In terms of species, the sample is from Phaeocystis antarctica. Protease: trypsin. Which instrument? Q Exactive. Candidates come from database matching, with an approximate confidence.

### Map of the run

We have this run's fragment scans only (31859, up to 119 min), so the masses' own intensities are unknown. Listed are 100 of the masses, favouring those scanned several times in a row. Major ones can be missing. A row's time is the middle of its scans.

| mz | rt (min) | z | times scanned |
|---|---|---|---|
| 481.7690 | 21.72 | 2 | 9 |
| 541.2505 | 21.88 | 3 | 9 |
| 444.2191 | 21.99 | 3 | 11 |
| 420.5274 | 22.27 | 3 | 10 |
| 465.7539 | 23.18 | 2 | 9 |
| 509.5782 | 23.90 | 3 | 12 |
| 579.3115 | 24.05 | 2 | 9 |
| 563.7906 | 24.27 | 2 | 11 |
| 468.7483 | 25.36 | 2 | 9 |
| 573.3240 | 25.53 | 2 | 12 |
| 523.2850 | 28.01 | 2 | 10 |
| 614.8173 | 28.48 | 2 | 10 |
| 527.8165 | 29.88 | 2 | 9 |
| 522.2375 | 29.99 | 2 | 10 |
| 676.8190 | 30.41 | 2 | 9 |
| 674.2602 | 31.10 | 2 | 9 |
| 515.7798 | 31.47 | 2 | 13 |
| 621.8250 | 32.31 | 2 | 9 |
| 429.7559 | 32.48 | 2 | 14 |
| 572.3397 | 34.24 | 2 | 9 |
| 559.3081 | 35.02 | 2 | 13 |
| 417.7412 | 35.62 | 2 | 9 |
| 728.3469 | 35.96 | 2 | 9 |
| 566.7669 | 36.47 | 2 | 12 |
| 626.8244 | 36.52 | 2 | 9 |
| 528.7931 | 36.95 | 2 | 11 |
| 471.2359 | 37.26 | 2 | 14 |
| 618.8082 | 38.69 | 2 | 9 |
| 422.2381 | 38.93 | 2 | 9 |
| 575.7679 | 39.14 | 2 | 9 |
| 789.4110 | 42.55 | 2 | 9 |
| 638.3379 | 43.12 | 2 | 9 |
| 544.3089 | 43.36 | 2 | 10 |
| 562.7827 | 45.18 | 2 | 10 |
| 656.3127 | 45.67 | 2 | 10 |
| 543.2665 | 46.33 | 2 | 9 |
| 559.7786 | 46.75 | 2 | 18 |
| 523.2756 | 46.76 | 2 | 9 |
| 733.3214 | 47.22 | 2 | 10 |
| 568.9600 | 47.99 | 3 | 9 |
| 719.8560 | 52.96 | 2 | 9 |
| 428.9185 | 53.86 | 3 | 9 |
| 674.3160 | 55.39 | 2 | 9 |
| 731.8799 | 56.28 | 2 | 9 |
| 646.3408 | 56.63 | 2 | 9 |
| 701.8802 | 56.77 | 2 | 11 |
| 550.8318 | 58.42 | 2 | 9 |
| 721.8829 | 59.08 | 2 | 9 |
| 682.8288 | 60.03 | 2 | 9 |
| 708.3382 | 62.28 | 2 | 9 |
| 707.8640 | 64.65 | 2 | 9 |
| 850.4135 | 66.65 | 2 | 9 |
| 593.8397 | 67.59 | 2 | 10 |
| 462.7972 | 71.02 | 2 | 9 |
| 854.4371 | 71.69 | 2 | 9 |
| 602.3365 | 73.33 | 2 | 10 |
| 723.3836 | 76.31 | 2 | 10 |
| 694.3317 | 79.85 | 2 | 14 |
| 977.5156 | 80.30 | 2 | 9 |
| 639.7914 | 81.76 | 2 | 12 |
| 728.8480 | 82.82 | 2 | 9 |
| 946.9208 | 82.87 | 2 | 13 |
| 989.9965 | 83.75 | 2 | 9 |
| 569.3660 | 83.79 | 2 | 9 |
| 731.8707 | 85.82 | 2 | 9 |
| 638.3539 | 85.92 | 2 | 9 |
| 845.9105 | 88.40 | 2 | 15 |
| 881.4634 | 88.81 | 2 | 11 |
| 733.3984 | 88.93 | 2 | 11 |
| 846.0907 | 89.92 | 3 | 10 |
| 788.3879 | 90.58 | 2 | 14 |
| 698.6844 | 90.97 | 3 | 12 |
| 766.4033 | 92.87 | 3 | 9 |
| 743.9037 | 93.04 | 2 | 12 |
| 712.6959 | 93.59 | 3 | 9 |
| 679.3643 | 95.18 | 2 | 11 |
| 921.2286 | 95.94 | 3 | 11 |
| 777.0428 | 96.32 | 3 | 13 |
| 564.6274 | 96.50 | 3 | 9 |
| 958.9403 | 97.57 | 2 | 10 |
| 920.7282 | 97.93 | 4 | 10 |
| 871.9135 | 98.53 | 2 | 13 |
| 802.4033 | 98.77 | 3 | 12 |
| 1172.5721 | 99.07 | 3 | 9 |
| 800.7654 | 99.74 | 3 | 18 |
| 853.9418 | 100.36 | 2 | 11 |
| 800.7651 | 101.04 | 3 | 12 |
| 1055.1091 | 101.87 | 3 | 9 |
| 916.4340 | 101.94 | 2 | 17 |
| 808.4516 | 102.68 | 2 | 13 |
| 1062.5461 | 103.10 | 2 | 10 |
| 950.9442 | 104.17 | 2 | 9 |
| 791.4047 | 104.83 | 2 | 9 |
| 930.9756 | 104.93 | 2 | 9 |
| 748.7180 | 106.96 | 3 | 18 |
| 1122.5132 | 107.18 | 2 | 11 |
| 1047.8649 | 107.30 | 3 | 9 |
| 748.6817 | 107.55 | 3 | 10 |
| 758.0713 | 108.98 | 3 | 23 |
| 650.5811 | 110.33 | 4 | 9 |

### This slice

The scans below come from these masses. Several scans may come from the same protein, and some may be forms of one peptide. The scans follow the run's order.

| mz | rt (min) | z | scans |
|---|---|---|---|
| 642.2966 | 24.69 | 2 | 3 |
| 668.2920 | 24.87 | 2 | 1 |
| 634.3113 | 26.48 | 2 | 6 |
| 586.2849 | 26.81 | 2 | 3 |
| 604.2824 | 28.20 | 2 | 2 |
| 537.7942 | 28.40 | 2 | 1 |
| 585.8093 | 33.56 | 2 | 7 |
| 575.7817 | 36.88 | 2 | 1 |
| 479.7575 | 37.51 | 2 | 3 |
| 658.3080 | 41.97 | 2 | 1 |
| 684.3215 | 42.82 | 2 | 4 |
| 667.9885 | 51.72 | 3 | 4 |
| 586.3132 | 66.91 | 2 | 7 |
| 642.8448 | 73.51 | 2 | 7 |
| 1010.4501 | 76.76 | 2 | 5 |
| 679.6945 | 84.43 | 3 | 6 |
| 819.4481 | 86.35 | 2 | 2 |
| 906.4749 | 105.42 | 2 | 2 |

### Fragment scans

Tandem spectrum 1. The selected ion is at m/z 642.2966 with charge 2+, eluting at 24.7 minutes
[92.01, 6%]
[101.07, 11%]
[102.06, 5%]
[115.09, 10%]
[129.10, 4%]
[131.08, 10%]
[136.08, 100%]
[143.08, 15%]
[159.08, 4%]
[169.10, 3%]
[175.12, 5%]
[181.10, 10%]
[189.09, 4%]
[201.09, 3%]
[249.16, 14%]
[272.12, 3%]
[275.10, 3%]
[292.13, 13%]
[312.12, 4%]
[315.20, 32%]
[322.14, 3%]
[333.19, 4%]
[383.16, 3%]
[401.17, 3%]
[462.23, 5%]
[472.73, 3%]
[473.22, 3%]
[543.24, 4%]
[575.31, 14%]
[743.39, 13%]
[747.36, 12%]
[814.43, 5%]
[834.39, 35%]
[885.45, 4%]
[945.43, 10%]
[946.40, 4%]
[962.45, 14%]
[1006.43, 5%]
Ions assigned: Imm-Q = 101.07; Imm-E = 102.06; a2 = 131.08; Imm-Y = 136.08; b2 = 159.08; y1 = 175.12; internal EA = 201.09; internal YQ = 292.13; b3 = 322.14; y3 = 333.19; y4 = 462.23; y9-18(2+) = 472.73; y9-17(2+) = 473.22; y5 = 575.31; y7 = 747.36; y8 = 834.39; y9-17 = 945.43; y9 = 962.45
Assignment: SAYQSGDIEASR (0.99)
From: Vacuolar iron transporter 1.1 (PANT1444_LOCUS15233, A0A7S0F192)

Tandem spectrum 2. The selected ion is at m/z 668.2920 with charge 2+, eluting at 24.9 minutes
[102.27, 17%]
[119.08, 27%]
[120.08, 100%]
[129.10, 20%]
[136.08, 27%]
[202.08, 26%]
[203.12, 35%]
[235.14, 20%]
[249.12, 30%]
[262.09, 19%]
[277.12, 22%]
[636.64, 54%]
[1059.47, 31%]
Ions assigned: Imm-F = 120.08; y1-18 = 129.10; Imm-Y = 136.08; a2 = 249.12; b2 = 277.12; y9 = 1059.47
Assignment: EFGDVDTYDFK (0.60)
From: a variant or close relative of SAM domain-containing protein (PANT1444_LOCUS18437, A0A7S0HZ11), if the peptide is right

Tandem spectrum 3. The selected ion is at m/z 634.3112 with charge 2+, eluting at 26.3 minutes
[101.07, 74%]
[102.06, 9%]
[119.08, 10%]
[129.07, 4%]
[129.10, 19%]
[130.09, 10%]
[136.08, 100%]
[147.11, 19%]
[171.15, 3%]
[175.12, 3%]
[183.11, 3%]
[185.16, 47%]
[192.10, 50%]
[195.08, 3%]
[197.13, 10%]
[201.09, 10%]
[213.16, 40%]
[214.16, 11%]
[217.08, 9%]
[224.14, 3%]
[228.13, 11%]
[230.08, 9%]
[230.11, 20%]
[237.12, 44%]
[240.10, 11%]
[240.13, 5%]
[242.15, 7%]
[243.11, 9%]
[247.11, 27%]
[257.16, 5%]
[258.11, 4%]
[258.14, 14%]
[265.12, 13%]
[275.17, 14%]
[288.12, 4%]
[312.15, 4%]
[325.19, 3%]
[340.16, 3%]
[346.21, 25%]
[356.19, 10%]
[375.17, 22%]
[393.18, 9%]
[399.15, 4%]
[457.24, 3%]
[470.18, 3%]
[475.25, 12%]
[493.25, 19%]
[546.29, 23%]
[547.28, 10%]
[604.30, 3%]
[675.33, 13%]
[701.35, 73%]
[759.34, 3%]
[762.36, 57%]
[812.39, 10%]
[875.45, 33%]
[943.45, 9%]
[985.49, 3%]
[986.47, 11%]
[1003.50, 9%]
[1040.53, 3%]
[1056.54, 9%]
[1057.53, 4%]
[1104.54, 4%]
Ions assigned: Imm-Q = 101.07; Imm-E = 102.06; y1-18 = 129.10; y1-17 = 130.09; Imm-Y = 136.08; y1 = 147.11; internal EA = 201.09; internal QL-28 = 214.16; internal SE = 217.08; internal TQ = 230.11; a2 = 237.12; internal QL = 242.15; b2-18 = 247.11; y2-18 = 257.16; y2-17 = 258.14; b2 = 265.12; y2 = 275.17; internal SEA = 288.12; y3 = 346.21; b3-18 = 375.17; b3 = 393.18; y4-18 = 457.24; y4 = 475.25; y9-18(2+) = 493.25; y5 = 546.29; y6 = 675.33; y7 = 762.36; y8 = 875.45; y9-18 = 985.49; y9-17 = 986.47; y9 = 1003.50; y10 = 1104.54
Assignment: YTQLSEAEAQK (0.99)
From: Proteasome endopeptidase complex (PANT1444_LOCUS6693, A0A7S0EDV3)

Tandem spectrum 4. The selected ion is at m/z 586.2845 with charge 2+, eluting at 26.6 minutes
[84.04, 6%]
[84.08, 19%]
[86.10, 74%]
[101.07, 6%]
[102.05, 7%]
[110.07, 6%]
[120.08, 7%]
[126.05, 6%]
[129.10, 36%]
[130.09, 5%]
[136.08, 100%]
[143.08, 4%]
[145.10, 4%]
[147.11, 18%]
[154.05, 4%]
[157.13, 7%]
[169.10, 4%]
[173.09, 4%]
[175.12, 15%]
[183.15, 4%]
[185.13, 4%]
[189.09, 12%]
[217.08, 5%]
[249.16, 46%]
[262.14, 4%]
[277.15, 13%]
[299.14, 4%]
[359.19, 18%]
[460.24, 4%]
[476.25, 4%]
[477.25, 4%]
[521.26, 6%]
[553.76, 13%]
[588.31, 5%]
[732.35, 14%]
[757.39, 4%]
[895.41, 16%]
Ions assigned: Imm-Q-17 = 84.04; Imm-K-17 = 84.08; Imm-L/I = 86.10; Imm-Q = 101.07; y1-18 = 129.10; y1-17 = 130.09; Imm-Y = 136.08; y1 = 147.11; a2 = 249.16; y2 = 262.14; b2 = 277.15; y3 = 359.19; y4 = 460.24; y5 = 588.31; y7 = 732.35; y8 = 895.41
Assignment: LYYGSQTPDK (0.99)
From: FAD-binding FR-type domain-containing protein (PANT1444_LOCUS22166, A0A7S0I6K3)

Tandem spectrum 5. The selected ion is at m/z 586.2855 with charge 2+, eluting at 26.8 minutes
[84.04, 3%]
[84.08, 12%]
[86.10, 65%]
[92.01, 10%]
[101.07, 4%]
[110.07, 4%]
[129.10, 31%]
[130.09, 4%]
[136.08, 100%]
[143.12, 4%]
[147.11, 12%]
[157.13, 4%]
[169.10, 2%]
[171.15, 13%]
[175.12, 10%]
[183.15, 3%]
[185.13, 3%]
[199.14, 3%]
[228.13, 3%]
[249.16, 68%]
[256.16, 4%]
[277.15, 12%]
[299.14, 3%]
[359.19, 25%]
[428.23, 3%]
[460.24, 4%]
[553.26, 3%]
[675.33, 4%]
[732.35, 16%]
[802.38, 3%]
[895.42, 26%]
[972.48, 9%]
The same precursor as scan 4 and at about the same time. Shared peaks include that scan's b2, y1, y3, y4, y7 and y8.
Ions assigned: Imm-Q-17 = 84.04; Imm-K-17 = 84.08; Imm-L/I = 86.10; Imm-Q = 101.07; y1-18 = 129.10; y1-17 = 130.09; Imm-Y = 136.08; y1 = 147.11; a2 = 249.16; b2 = 277.15; y3 = 359.19; y4 = 460.24; y6 = 675.33; y7 = 732.35; y8 = 895.42
Assignment: LYYGSQTPDK (0.99)
From: FAD-binding FR-type domain-containing protein (PANT1444_LOCUS22166, A0A7S0I6K3)

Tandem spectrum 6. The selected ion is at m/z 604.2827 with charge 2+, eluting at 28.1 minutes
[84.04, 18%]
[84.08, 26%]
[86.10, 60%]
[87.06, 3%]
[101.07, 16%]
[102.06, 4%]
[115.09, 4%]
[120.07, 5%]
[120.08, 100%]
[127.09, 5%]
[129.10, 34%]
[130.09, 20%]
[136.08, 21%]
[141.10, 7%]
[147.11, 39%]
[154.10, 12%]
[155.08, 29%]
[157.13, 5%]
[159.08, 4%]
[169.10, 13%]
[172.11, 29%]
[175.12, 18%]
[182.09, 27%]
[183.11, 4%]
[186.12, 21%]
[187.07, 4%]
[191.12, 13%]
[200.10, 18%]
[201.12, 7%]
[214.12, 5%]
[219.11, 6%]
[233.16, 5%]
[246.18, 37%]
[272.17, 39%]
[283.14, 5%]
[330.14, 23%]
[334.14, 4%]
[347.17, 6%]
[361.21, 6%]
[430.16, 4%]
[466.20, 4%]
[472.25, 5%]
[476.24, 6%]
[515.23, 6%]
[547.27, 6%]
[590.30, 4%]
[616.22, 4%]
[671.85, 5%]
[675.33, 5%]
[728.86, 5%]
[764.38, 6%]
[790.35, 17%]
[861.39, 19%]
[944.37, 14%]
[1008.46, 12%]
Ions assigned: Imm-Q-17 = 84.04; Imm-K-17 = 84.08; a1 = 101.07; Imm-F = 120.08; y1-18 = 129.10; y1-17 = 130.09; y1 = 147.11; internal AD-28 = 159.08; a2 = 172.11; b2-18 = 182.09; internal AD = 187.07; internal AF-28 = 191.12; b2 = 200.10; internal AF = 219.11; y2 = 246.18; b3-17 = 330.14; internal FAD = 334.14; b3 = 347.17; y3 = 361.21; y4 = 476.24; b5-18 = 515.23; y5 = 547.27; y6 = 675.33; y7 = 790.35; y8 = 861.39; b9-18 = 944.37; y9 = 1008.46
Assignment: QAFADQADDVK (0.99)
From: Calponin-homology (CH) domain-containing protein (PANT1444_LOCUS19123, A0A7S0I0Z6)

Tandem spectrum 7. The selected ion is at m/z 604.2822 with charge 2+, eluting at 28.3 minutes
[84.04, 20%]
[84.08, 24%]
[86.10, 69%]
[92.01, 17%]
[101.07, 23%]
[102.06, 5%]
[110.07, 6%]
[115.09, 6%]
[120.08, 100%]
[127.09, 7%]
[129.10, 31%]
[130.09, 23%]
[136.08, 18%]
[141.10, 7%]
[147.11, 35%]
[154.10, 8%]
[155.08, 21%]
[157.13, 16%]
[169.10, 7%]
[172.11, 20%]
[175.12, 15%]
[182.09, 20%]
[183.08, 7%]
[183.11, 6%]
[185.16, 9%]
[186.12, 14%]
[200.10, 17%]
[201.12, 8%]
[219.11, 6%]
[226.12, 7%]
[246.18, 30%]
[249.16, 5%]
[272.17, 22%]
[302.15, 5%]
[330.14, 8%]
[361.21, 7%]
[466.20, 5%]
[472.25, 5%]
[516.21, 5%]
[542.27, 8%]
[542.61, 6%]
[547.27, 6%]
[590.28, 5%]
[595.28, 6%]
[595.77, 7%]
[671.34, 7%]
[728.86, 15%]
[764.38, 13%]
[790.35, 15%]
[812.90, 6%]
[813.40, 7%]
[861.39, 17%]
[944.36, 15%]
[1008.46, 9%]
The same precursor as scan 6 and at about the same time. The peaks in common include scan 6's b2, y1, y2, y3, y5, y7, y8 and y9.
Ions assigned: Imm-Q-17 = 84.04; Imm-K-17 = 84.08; a1 = 101.07; Imm-F = 120.08; y1-18 = 129.10; y1-17 = 130.09; y1 = 147.11; a2 = 172.11; b2-18 = 182.09; b2-17 = 183.08; b2 = 200.10; internal AF = 219.11; y2 = 246.18; b3-17 = 330.14; y3 = 361.21; b5-17 = 516.21; y5 = 547.27; prec-18(2+) = 595.28; prec-17(2+) = 595.77; y7 = 790.35; y8 = 861.39; b9-18 = 944.36; y9 = 1008.46
Assignment: QAFADQADDVK (0.99)
From: Calponin-homology (CH) domain-containing protein (PANT1444_LOCUS19123, A0A7S0I0Z6)

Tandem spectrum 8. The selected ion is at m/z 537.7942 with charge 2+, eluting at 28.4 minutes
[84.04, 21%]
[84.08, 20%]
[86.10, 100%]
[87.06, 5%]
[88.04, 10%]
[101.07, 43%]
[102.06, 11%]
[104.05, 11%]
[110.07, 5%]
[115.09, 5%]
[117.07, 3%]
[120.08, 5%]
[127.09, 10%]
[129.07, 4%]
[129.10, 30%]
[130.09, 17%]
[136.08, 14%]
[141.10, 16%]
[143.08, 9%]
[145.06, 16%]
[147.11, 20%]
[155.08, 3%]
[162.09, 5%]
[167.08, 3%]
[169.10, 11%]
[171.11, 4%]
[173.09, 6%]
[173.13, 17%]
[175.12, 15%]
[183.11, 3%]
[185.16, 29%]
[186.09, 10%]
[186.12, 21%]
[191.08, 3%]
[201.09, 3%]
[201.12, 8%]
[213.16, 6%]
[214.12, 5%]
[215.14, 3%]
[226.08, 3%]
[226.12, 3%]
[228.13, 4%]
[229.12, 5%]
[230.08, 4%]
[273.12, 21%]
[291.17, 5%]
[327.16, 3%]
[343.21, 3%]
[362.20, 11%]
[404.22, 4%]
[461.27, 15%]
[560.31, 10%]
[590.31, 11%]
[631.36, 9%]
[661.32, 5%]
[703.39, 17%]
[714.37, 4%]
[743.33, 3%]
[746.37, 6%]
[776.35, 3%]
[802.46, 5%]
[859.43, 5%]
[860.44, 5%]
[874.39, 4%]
Ions assigned: Imm-E-18 = 84.04; Imm-K-17 = 84.08; Imm-L/I = 86.10; Imm-Q = 101.07; Imm-E = 102.06; a2 = 117.07; y1-18 = 129.10; y1-17 = 130.09; b2 = 145.06; y1 = 147.11; internal VAG = 228.13; b3 = 273.12; y3 = 291.17; y4 = 362.20; y5 = 461.27; y6 = 590.31; y7 = 703.39; y8 = 802.46
Assignment: SGQVLEVAGSK (0.99)
From: ATPase F1/V1/A1 complex alpha/beta subunit N-terminal domain-containing protein (PANT1444_LOCUS3518, A0A7S0HCX8)

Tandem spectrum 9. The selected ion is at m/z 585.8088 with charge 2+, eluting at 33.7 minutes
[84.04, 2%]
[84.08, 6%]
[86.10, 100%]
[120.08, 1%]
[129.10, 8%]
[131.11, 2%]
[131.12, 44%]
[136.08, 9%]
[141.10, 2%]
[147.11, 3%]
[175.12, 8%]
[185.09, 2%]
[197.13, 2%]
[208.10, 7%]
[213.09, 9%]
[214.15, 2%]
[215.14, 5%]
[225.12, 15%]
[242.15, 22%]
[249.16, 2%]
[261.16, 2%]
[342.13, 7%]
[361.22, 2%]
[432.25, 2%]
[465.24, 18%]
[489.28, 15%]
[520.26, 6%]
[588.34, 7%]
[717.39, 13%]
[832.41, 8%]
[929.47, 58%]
Ions assigned: Imm-E-18 = 84.04; Imm-L/I = 86.10; y1 = 175.12; internal PD-28 = 185.09; internal PD = 213.09; a2 = 214.15; b2-17 = 225.12; b2 = 242.15; internal PDE = 342.13; y3 = 361.22; y4 = 432.25; y9(2+) = 465.24; y5 = 489.28; y10-18(2+) = 520.26; y6 = 588.34; y7 = 717.39; y8 = 832.41; y9 = 929.47
Assignment: LQPDEVGASVR (0.99)
From: Phosphoglycerate dehydrogenase (PANT1444_LOCUS9812, A0A7S0ELT1)

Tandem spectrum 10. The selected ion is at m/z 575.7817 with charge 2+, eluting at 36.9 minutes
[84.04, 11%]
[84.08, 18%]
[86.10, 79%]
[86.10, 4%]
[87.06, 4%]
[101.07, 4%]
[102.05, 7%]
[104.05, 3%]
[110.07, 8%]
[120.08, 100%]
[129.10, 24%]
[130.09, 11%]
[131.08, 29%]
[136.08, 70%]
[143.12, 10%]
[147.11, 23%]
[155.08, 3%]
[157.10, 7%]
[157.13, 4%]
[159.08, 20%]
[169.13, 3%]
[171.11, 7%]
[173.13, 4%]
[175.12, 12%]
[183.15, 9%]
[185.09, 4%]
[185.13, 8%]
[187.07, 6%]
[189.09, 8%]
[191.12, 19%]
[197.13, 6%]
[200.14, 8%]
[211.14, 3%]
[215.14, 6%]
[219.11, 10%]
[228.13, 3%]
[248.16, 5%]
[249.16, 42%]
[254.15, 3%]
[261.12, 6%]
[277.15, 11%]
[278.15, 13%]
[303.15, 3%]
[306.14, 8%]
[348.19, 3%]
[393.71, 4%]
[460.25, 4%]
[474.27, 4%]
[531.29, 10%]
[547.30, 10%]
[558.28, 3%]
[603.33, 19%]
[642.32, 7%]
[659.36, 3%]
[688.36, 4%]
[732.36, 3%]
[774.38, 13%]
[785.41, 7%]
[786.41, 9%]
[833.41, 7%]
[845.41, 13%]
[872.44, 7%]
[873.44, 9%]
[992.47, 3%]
Ions assigned: Imm-Q-17 = 84.04; Imm-K-17 = 84.08; Imm-Q = 101.07; Imm-M = 104.05; Imm-F = 120.08; y1-18 = 129.10; y1-17 = 130.09; a2 = 131.08; y1 = 147.11; b2 = 159.08; internal GPV = 254.15; y2-17 = 261.12; y2 = 278.15; b3 = 306.14; y4 = 474.27; y5 = 531.29; y6-17 = 642.32; y6 = 659.36; y7 = 774.38; y8 = 845.41; y9 = 992.47
Assignment: SAFADQGPVMK (0.99)
From: Large ribosomal subunit protein uL22c (rpl22, G9FI68)

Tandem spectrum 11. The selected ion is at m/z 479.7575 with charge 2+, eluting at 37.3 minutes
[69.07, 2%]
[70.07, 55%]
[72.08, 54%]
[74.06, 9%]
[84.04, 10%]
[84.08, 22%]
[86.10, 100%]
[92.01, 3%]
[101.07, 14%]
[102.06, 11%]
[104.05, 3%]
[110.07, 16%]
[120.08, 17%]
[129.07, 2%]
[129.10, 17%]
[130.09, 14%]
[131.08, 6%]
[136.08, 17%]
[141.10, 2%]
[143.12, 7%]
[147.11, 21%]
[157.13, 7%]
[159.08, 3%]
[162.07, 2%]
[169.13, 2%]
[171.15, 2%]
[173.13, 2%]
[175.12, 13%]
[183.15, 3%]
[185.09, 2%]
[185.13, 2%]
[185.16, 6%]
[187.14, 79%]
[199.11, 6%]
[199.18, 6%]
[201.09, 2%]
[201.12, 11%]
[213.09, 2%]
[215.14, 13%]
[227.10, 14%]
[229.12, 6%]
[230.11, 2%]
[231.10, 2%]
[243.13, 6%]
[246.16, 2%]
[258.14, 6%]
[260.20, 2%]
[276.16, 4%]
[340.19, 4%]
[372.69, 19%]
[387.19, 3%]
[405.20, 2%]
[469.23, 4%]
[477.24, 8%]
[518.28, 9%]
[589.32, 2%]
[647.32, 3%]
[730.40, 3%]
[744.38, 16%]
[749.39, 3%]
Ions assigned: Imm-P = 70.07; a1 = 74.06; Imm-E-18 = 84.04; Imm-K-17 = 84.08; Imm-L/I = 86.10; Imm-E = 102.06; y1-18 = 129.10; y1-17 = 130.09; y1 = 147.11; a2 = 187.14; internal PE-28 = 199.11; b2 = 215.14; internal PE = 227.10; internal EL = 243.13; y2-18 = 258.14; y2 = 276.16; internal LPE = 340.19; y6(2+) = 372.69; y3-18 = 387.19; y3 = 405.20; internal PELE = 469.23; y4 = 518.28; y5 = 647.32; y6 = 744.38
Assignment: TLPELEEK (0.99)
From: Electron transfer flavoprotein alpha/beta-subunit N-terminal domain-containing protein (PANT1444_LOCUS16932, A0A7S0F3M5)

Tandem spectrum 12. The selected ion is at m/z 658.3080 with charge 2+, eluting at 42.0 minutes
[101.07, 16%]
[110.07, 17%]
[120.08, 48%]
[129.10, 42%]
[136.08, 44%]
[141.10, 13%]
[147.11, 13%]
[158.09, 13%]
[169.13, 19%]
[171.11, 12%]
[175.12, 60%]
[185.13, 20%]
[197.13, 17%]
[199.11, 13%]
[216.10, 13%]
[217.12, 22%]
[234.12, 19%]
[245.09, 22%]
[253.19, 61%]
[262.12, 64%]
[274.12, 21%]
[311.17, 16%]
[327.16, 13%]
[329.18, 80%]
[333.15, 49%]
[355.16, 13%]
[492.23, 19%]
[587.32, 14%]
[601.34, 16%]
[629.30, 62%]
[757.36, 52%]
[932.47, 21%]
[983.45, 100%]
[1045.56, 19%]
Ions assigned: Imm-F = 120.08; y1-17 = 158.09; y1 = 175.12; a2 = 234.12; b2-17 = 245.09; b2 = 262.12; b3 = 333.15; internal APEG = 355.16; y9(2+) = 492.23; y5 = 629.30; y7 = 757.36; y9 = 983.45
Assignment: NFAPEGAPPMER (0.90)
From: Uncharacterized protein (PANT1444_LOCUS1369, A0A7S0HCE2)

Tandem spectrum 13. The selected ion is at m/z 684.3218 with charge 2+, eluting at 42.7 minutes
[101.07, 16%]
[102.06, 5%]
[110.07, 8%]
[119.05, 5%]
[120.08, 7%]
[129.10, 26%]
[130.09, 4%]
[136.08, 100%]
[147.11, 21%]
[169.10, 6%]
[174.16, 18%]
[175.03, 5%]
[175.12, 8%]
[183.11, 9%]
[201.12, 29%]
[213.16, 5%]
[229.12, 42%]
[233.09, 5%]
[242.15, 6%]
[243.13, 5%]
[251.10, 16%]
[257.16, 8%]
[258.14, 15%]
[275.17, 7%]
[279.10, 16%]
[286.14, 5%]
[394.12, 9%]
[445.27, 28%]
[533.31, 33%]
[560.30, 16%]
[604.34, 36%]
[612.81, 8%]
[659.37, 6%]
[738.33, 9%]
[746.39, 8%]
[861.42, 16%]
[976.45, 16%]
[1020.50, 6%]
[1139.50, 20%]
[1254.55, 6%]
Ions assigned: Imm-Q = 101.07; y1-18 = 129.10; y1-17 = 130.09; Imm-Y = 136.08; y1 = 147.11; a2 = 201.12; b2 = 229.12; internal LQ = 242.15; internal DY-28 = 251.10; y2-18 = 257.16; y2-17 = 258.14; y2 = 275.17; internal DY = 279.10; internal DYD = 394.12; y4 = 445.27; y5 = 560.30; y6 = 659.37; y7 = 746.39; y8 = 861.42; y9 = 976.45; y10 = 1139.50; y11 = 1254.55
Assignment: IDYDDSVDGLQK (0.99)
From: Hsp70-interacting protein N-terminal domain-containing protein (PANT1444_LOCUS15880, A0A7S0F189)

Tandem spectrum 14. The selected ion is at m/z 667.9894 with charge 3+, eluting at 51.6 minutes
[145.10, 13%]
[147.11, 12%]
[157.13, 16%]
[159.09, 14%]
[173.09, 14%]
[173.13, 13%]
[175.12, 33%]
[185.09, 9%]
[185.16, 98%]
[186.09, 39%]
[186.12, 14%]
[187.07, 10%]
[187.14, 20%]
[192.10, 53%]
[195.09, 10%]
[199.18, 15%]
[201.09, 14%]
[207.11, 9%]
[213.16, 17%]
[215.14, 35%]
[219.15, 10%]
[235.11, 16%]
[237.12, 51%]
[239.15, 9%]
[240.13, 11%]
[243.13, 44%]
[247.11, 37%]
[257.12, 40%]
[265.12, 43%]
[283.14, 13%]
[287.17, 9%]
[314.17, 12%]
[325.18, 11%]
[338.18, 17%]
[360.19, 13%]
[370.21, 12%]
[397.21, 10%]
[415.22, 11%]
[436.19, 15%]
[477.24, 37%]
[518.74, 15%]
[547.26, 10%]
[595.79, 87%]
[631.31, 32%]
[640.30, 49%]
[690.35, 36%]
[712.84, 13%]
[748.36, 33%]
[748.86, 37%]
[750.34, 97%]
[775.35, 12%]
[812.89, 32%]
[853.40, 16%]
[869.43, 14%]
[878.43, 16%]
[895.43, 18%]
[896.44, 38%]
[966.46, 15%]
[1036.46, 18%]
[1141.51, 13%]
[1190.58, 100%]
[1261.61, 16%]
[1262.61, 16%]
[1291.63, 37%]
Ions assigned: y1 = 147.11; a2 = 215.14; b4(2+) = 240.13; b2 = 243.13; b10(2+) = 631.31; b11(2+) = 712.84; b12(2+) = 748.36; b12(2+)+i = 748.86; b10 = 1261.61; b10+i = 1262.61
Assignment: ELVHDFYNSRYASC[Carbamidomethyl]LK (0.90)
From: PCI domain-containing protein (PANT1444_LOCUS7378, A0A7S0HHU9)

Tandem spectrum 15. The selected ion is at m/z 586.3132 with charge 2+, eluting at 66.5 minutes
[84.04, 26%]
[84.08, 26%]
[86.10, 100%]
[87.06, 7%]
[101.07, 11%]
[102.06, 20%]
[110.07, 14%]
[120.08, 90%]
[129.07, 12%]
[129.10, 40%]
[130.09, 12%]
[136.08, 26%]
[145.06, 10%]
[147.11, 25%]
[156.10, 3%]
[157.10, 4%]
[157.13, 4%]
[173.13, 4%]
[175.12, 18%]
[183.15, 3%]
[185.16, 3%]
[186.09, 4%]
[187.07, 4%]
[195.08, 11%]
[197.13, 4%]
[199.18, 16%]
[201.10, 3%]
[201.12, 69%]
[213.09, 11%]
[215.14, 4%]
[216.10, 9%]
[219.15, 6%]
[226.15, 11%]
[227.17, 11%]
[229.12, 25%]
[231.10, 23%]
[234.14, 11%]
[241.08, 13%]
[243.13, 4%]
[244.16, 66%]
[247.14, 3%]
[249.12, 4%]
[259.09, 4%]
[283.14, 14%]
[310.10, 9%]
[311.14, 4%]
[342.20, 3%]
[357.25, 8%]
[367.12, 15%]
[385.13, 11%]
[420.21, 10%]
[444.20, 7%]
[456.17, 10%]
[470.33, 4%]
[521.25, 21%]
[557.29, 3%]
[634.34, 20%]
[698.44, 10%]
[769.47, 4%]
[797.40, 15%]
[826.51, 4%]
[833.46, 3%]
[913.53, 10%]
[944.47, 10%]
Ions assigned: Imm-E-18 = 84.04; Imm-K-17 = 84.08; Imm-L/I = 86.10; a1 = 102.06; y1-18 = 129.10; y1-17 = 130.09; y1 = 147.11; internal SGA = 216.10; y2-18 = 226.15; a2 = 231.10; b2-18 = 241.08; y2 = 244.16; b2 = 259.09; internal LDL = 342.20; y3 = 357.25; b4-18 = 385.13; b5-18 = 456.17; y4 = 470.33; y6 = 698.44; y7 = 769.47; y8 = 826.51; y9 = 913.53
Assignment: EESGALDLLPK (0.99)
From: Small ribosomal subunit protein uS2c (rps2, G9FIC8)
Likely co-fragmented peptide: DIFYITGESK (2+), giving b2 = 229.12; y2 = 234.14; y4 = 420.21; y5 = 521.25; y6 = 634.34; y7 = 797.40; y8 = 944.47

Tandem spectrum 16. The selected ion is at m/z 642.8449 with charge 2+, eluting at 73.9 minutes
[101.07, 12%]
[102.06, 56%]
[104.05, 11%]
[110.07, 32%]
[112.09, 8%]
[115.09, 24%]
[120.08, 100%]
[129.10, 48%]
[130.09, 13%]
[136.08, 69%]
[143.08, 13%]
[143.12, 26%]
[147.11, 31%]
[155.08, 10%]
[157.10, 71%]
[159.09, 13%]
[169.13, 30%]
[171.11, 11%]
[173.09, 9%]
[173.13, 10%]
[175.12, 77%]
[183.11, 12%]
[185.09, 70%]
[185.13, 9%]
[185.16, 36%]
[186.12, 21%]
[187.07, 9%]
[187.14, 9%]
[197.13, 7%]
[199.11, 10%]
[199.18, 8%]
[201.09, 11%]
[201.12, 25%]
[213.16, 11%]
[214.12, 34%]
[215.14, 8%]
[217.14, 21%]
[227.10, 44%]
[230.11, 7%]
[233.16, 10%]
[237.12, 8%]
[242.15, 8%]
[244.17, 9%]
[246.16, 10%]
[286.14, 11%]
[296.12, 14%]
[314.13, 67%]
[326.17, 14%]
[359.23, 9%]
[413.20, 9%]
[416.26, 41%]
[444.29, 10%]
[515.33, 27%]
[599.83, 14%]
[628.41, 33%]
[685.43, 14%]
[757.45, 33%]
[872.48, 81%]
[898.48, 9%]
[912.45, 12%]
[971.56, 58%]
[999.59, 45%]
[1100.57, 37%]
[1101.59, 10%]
Ions assigned: Imm-E = 102.06; Imm-R-17 = 112.09; a2 = 157.10; y1 = 175.12; b2 = 185.09; internal GLA = 242.15; y2 = 246.16; a3 = 286.14; b3-18 = 296.12; b3 = 314.13; internal PEV = 326.17; y3 = 359.23; b4 = 413.20; y4 = 416.26; y5 = 515.33; y6 = 628.41; y7 = 757.45; y8 = 872.48; y9 = 971.56
Assignment: SPEVDELVGLAR (0.99)
From: Uncharacterized protein (PANT1444_LOCUS1369, A0A7S0HCE2)

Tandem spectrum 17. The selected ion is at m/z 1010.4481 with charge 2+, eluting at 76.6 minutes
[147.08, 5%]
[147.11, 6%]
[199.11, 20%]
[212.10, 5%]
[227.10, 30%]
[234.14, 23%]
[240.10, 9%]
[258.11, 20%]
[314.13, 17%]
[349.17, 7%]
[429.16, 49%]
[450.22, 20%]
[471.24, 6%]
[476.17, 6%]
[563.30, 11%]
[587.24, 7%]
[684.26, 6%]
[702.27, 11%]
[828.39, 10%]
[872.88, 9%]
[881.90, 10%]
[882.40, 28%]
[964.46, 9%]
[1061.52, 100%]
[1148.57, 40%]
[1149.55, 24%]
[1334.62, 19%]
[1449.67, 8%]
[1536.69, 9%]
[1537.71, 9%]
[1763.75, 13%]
Ions assigned: y1 = 147.11; internal PE-28 = 199.11; internal PE = 227.10; y2 = 234.14; b2-18 = 240.10; b2 = 258.11; internal PES = 314.13; y3 = 349.17; internal PESD = 429.16; y4 = 450.22; y5 = 563.30; internal PESDWS = 702.27; y16-18(2+) = 872.88; y16(2+) = 881.90; y9 = 964.46; y10 = 1061.52; y11 = 1148.57; y12 = 1334.62; y13 = 1449.67; y14 = 1536.69
Assignment: EQPESDWSPGTGWLTDSK (0.99)
From: FAD-binding FR-type domain-containing protein (PANT1444_LOCUS22166, A0A7S0I6K3)

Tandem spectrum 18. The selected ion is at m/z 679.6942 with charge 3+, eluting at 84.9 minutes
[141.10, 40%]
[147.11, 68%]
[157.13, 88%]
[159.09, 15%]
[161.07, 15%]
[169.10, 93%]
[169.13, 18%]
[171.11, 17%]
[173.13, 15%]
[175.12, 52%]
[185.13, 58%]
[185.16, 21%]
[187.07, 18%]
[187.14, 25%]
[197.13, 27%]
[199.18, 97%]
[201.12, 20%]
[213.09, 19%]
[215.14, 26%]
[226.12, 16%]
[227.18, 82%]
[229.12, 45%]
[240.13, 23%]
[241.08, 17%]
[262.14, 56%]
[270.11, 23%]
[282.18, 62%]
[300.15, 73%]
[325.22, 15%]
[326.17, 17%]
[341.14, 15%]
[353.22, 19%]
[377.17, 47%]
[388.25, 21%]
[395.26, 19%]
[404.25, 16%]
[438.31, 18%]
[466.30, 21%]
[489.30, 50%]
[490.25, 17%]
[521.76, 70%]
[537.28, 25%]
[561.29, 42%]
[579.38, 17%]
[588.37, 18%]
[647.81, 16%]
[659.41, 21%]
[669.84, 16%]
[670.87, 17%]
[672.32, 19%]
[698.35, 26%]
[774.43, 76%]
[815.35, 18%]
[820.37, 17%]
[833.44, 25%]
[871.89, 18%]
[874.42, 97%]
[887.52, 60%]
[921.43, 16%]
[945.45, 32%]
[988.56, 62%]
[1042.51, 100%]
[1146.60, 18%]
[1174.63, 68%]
Ions assigned: none made
Assignment: none found

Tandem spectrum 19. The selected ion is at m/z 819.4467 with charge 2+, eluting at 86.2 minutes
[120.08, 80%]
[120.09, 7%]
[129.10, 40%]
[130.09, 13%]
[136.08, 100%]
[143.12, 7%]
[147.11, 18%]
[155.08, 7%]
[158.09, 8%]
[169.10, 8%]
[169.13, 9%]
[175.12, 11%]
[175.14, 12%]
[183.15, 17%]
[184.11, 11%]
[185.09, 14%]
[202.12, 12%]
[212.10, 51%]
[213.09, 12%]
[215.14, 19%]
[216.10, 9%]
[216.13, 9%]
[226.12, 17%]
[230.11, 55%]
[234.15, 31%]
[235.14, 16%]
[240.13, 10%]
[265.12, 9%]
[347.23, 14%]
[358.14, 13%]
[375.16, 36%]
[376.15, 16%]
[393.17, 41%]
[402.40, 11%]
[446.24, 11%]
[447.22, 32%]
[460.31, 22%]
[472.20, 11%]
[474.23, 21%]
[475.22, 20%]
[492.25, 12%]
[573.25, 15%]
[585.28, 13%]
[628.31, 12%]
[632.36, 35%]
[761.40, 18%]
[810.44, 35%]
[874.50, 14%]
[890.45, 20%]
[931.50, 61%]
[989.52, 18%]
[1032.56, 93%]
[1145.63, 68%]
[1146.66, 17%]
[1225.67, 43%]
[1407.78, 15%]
Ions assigned: none made
Assignment: unknown
Seems to contain ions of: QTYVLTGIEGDLISK (2+), giving y1 = 147.11; b2 = 230.11; y2 = 234.15; y3 = 347.23; b3 = 393.17; y4 = 460.31; b4 = 492.25; y6 = 632.36; y7 = 761.40; y10 = 1032.56; y13 = 1407.78

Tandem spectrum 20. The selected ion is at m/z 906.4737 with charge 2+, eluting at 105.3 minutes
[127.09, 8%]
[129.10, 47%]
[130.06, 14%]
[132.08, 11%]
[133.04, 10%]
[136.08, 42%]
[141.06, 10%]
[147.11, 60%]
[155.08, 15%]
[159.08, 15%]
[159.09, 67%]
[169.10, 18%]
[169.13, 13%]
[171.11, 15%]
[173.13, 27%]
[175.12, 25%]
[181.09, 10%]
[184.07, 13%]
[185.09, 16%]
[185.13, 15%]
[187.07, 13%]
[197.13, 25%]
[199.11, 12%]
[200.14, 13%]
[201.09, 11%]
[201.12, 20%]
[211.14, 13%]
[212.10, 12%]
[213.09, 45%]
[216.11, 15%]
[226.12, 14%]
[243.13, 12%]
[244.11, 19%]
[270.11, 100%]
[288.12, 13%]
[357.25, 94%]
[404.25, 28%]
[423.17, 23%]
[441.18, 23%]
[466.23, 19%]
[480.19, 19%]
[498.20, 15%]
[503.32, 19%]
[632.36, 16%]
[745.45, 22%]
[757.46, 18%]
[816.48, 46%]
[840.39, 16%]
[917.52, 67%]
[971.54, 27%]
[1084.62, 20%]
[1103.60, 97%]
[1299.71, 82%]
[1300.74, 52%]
Ions assigned: y1-18 = 129.10; y1 = 147.11; Imm-W = 159.09; a2 = 216.11; b2 = 244.11; internal GPD = 270.11; y4 = 404.25; y5 = 503.32; y6 = 632.36; y7 = 745.45; y8 = 816.48; y9 = 917.52; y10 = 1103.60; y12 = 1299.71
Assignment: GWGPDPVWTALEVGSIK (0.99)
From: FAD-binding FR-type domain-containing protein (PANT1444_LOCUS22166, A0A7S0I6K3)

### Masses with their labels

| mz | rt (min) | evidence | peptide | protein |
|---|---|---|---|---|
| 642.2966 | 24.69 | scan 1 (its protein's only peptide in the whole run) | SAYQSGDIEASR | Vacuolar iron transporter 1.1 (A0A7S0F192) (rests on one peptide) |
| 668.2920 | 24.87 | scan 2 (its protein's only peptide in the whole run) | EFGDVDTYDFK (uncertain) | a variant or close relative of SAM domain-containing protein (A0A7S0HZ11), if the peptide is right (rests on one peptide) |
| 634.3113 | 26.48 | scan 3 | YTQLSEAEAQK | Proteasome endopeptidase complex (A0A7S0EDV3) |
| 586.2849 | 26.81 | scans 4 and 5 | LYYGSQTPDK | FAD-binding FR-type domain-containing protein (A0A7S0I6K3) |
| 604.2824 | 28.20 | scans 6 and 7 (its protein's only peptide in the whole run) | QAFADQADDVK | Calponin-homology (CH) domain-containing protein (A0A7S0I0Z6) (rests on one peptide) |
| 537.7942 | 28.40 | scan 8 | SGQVLEVAGSK | ATPase F1/V1/A1 complex alpha/beta subunit N-terminal domain-containing protein (A0A7S0HCX8) |
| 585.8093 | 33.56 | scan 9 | LQPDEVGASVR | Phosphoglycerate dehydrogenase (A0A7S0ELT1) |
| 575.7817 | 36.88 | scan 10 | SAFADQGPVMK | rpl22 |
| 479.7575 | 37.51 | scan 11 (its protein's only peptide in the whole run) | TLPELEEK | Electron transfer flavoprotein alpha/beta-subunit N-terminal domain-containing protein (A0A7S0F3M5) (rests on one peptide) |
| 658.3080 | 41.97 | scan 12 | NFAPEGAPPMER | Uncharacterized protein (A0A7S0HCE2) |
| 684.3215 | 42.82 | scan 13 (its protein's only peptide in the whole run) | IDYDDSVDGLQK | Hsp70-interacting protein N-terminal domain-containing protein (A0A7S0F189) (rests on one peptide) |
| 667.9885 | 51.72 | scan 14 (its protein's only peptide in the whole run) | ELVHDFYNSRYASC[Carbamidomethyl]LK | PCI domain-containing protein (A0A7S0HHU9) (rests on one peptide) |
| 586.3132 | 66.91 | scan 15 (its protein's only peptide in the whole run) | EESGALDLLPK | rps2 (rests on one peptide) |
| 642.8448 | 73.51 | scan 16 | SPEVDELVGLAR | Uncharacterized protein (A0A7S0HCE2) |
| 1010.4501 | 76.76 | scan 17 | EQPESDWSPGTGWLTDSK | FAD-binding FR-type domain-containing protein (A0A7S0I6K3) |
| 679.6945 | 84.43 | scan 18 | not assigned | - |
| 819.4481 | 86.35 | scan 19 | not assigned | - |
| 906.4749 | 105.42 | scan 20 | GWGPDPVWTALEVGSIK | FAD-binding FR-type domain-containing protein (A0A7S0I6K3) |

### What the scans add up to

- Scans 4, 5, 17 and 20: 3 peptides of FAD-binding FR-type domain-containing protein (PANT1444_LOCUS22166, A0A7S0I6K3). These scans cover residues 48-64, 123-140 and 195-204 of its 285 residues.
- Scans 12 and 16: 2 peptides of Uncharacterized protein (PANT1444_LOCUS1369, A0A7S0HCE2). These scans cover residues 34-45 and 318-329 of its 806 residues.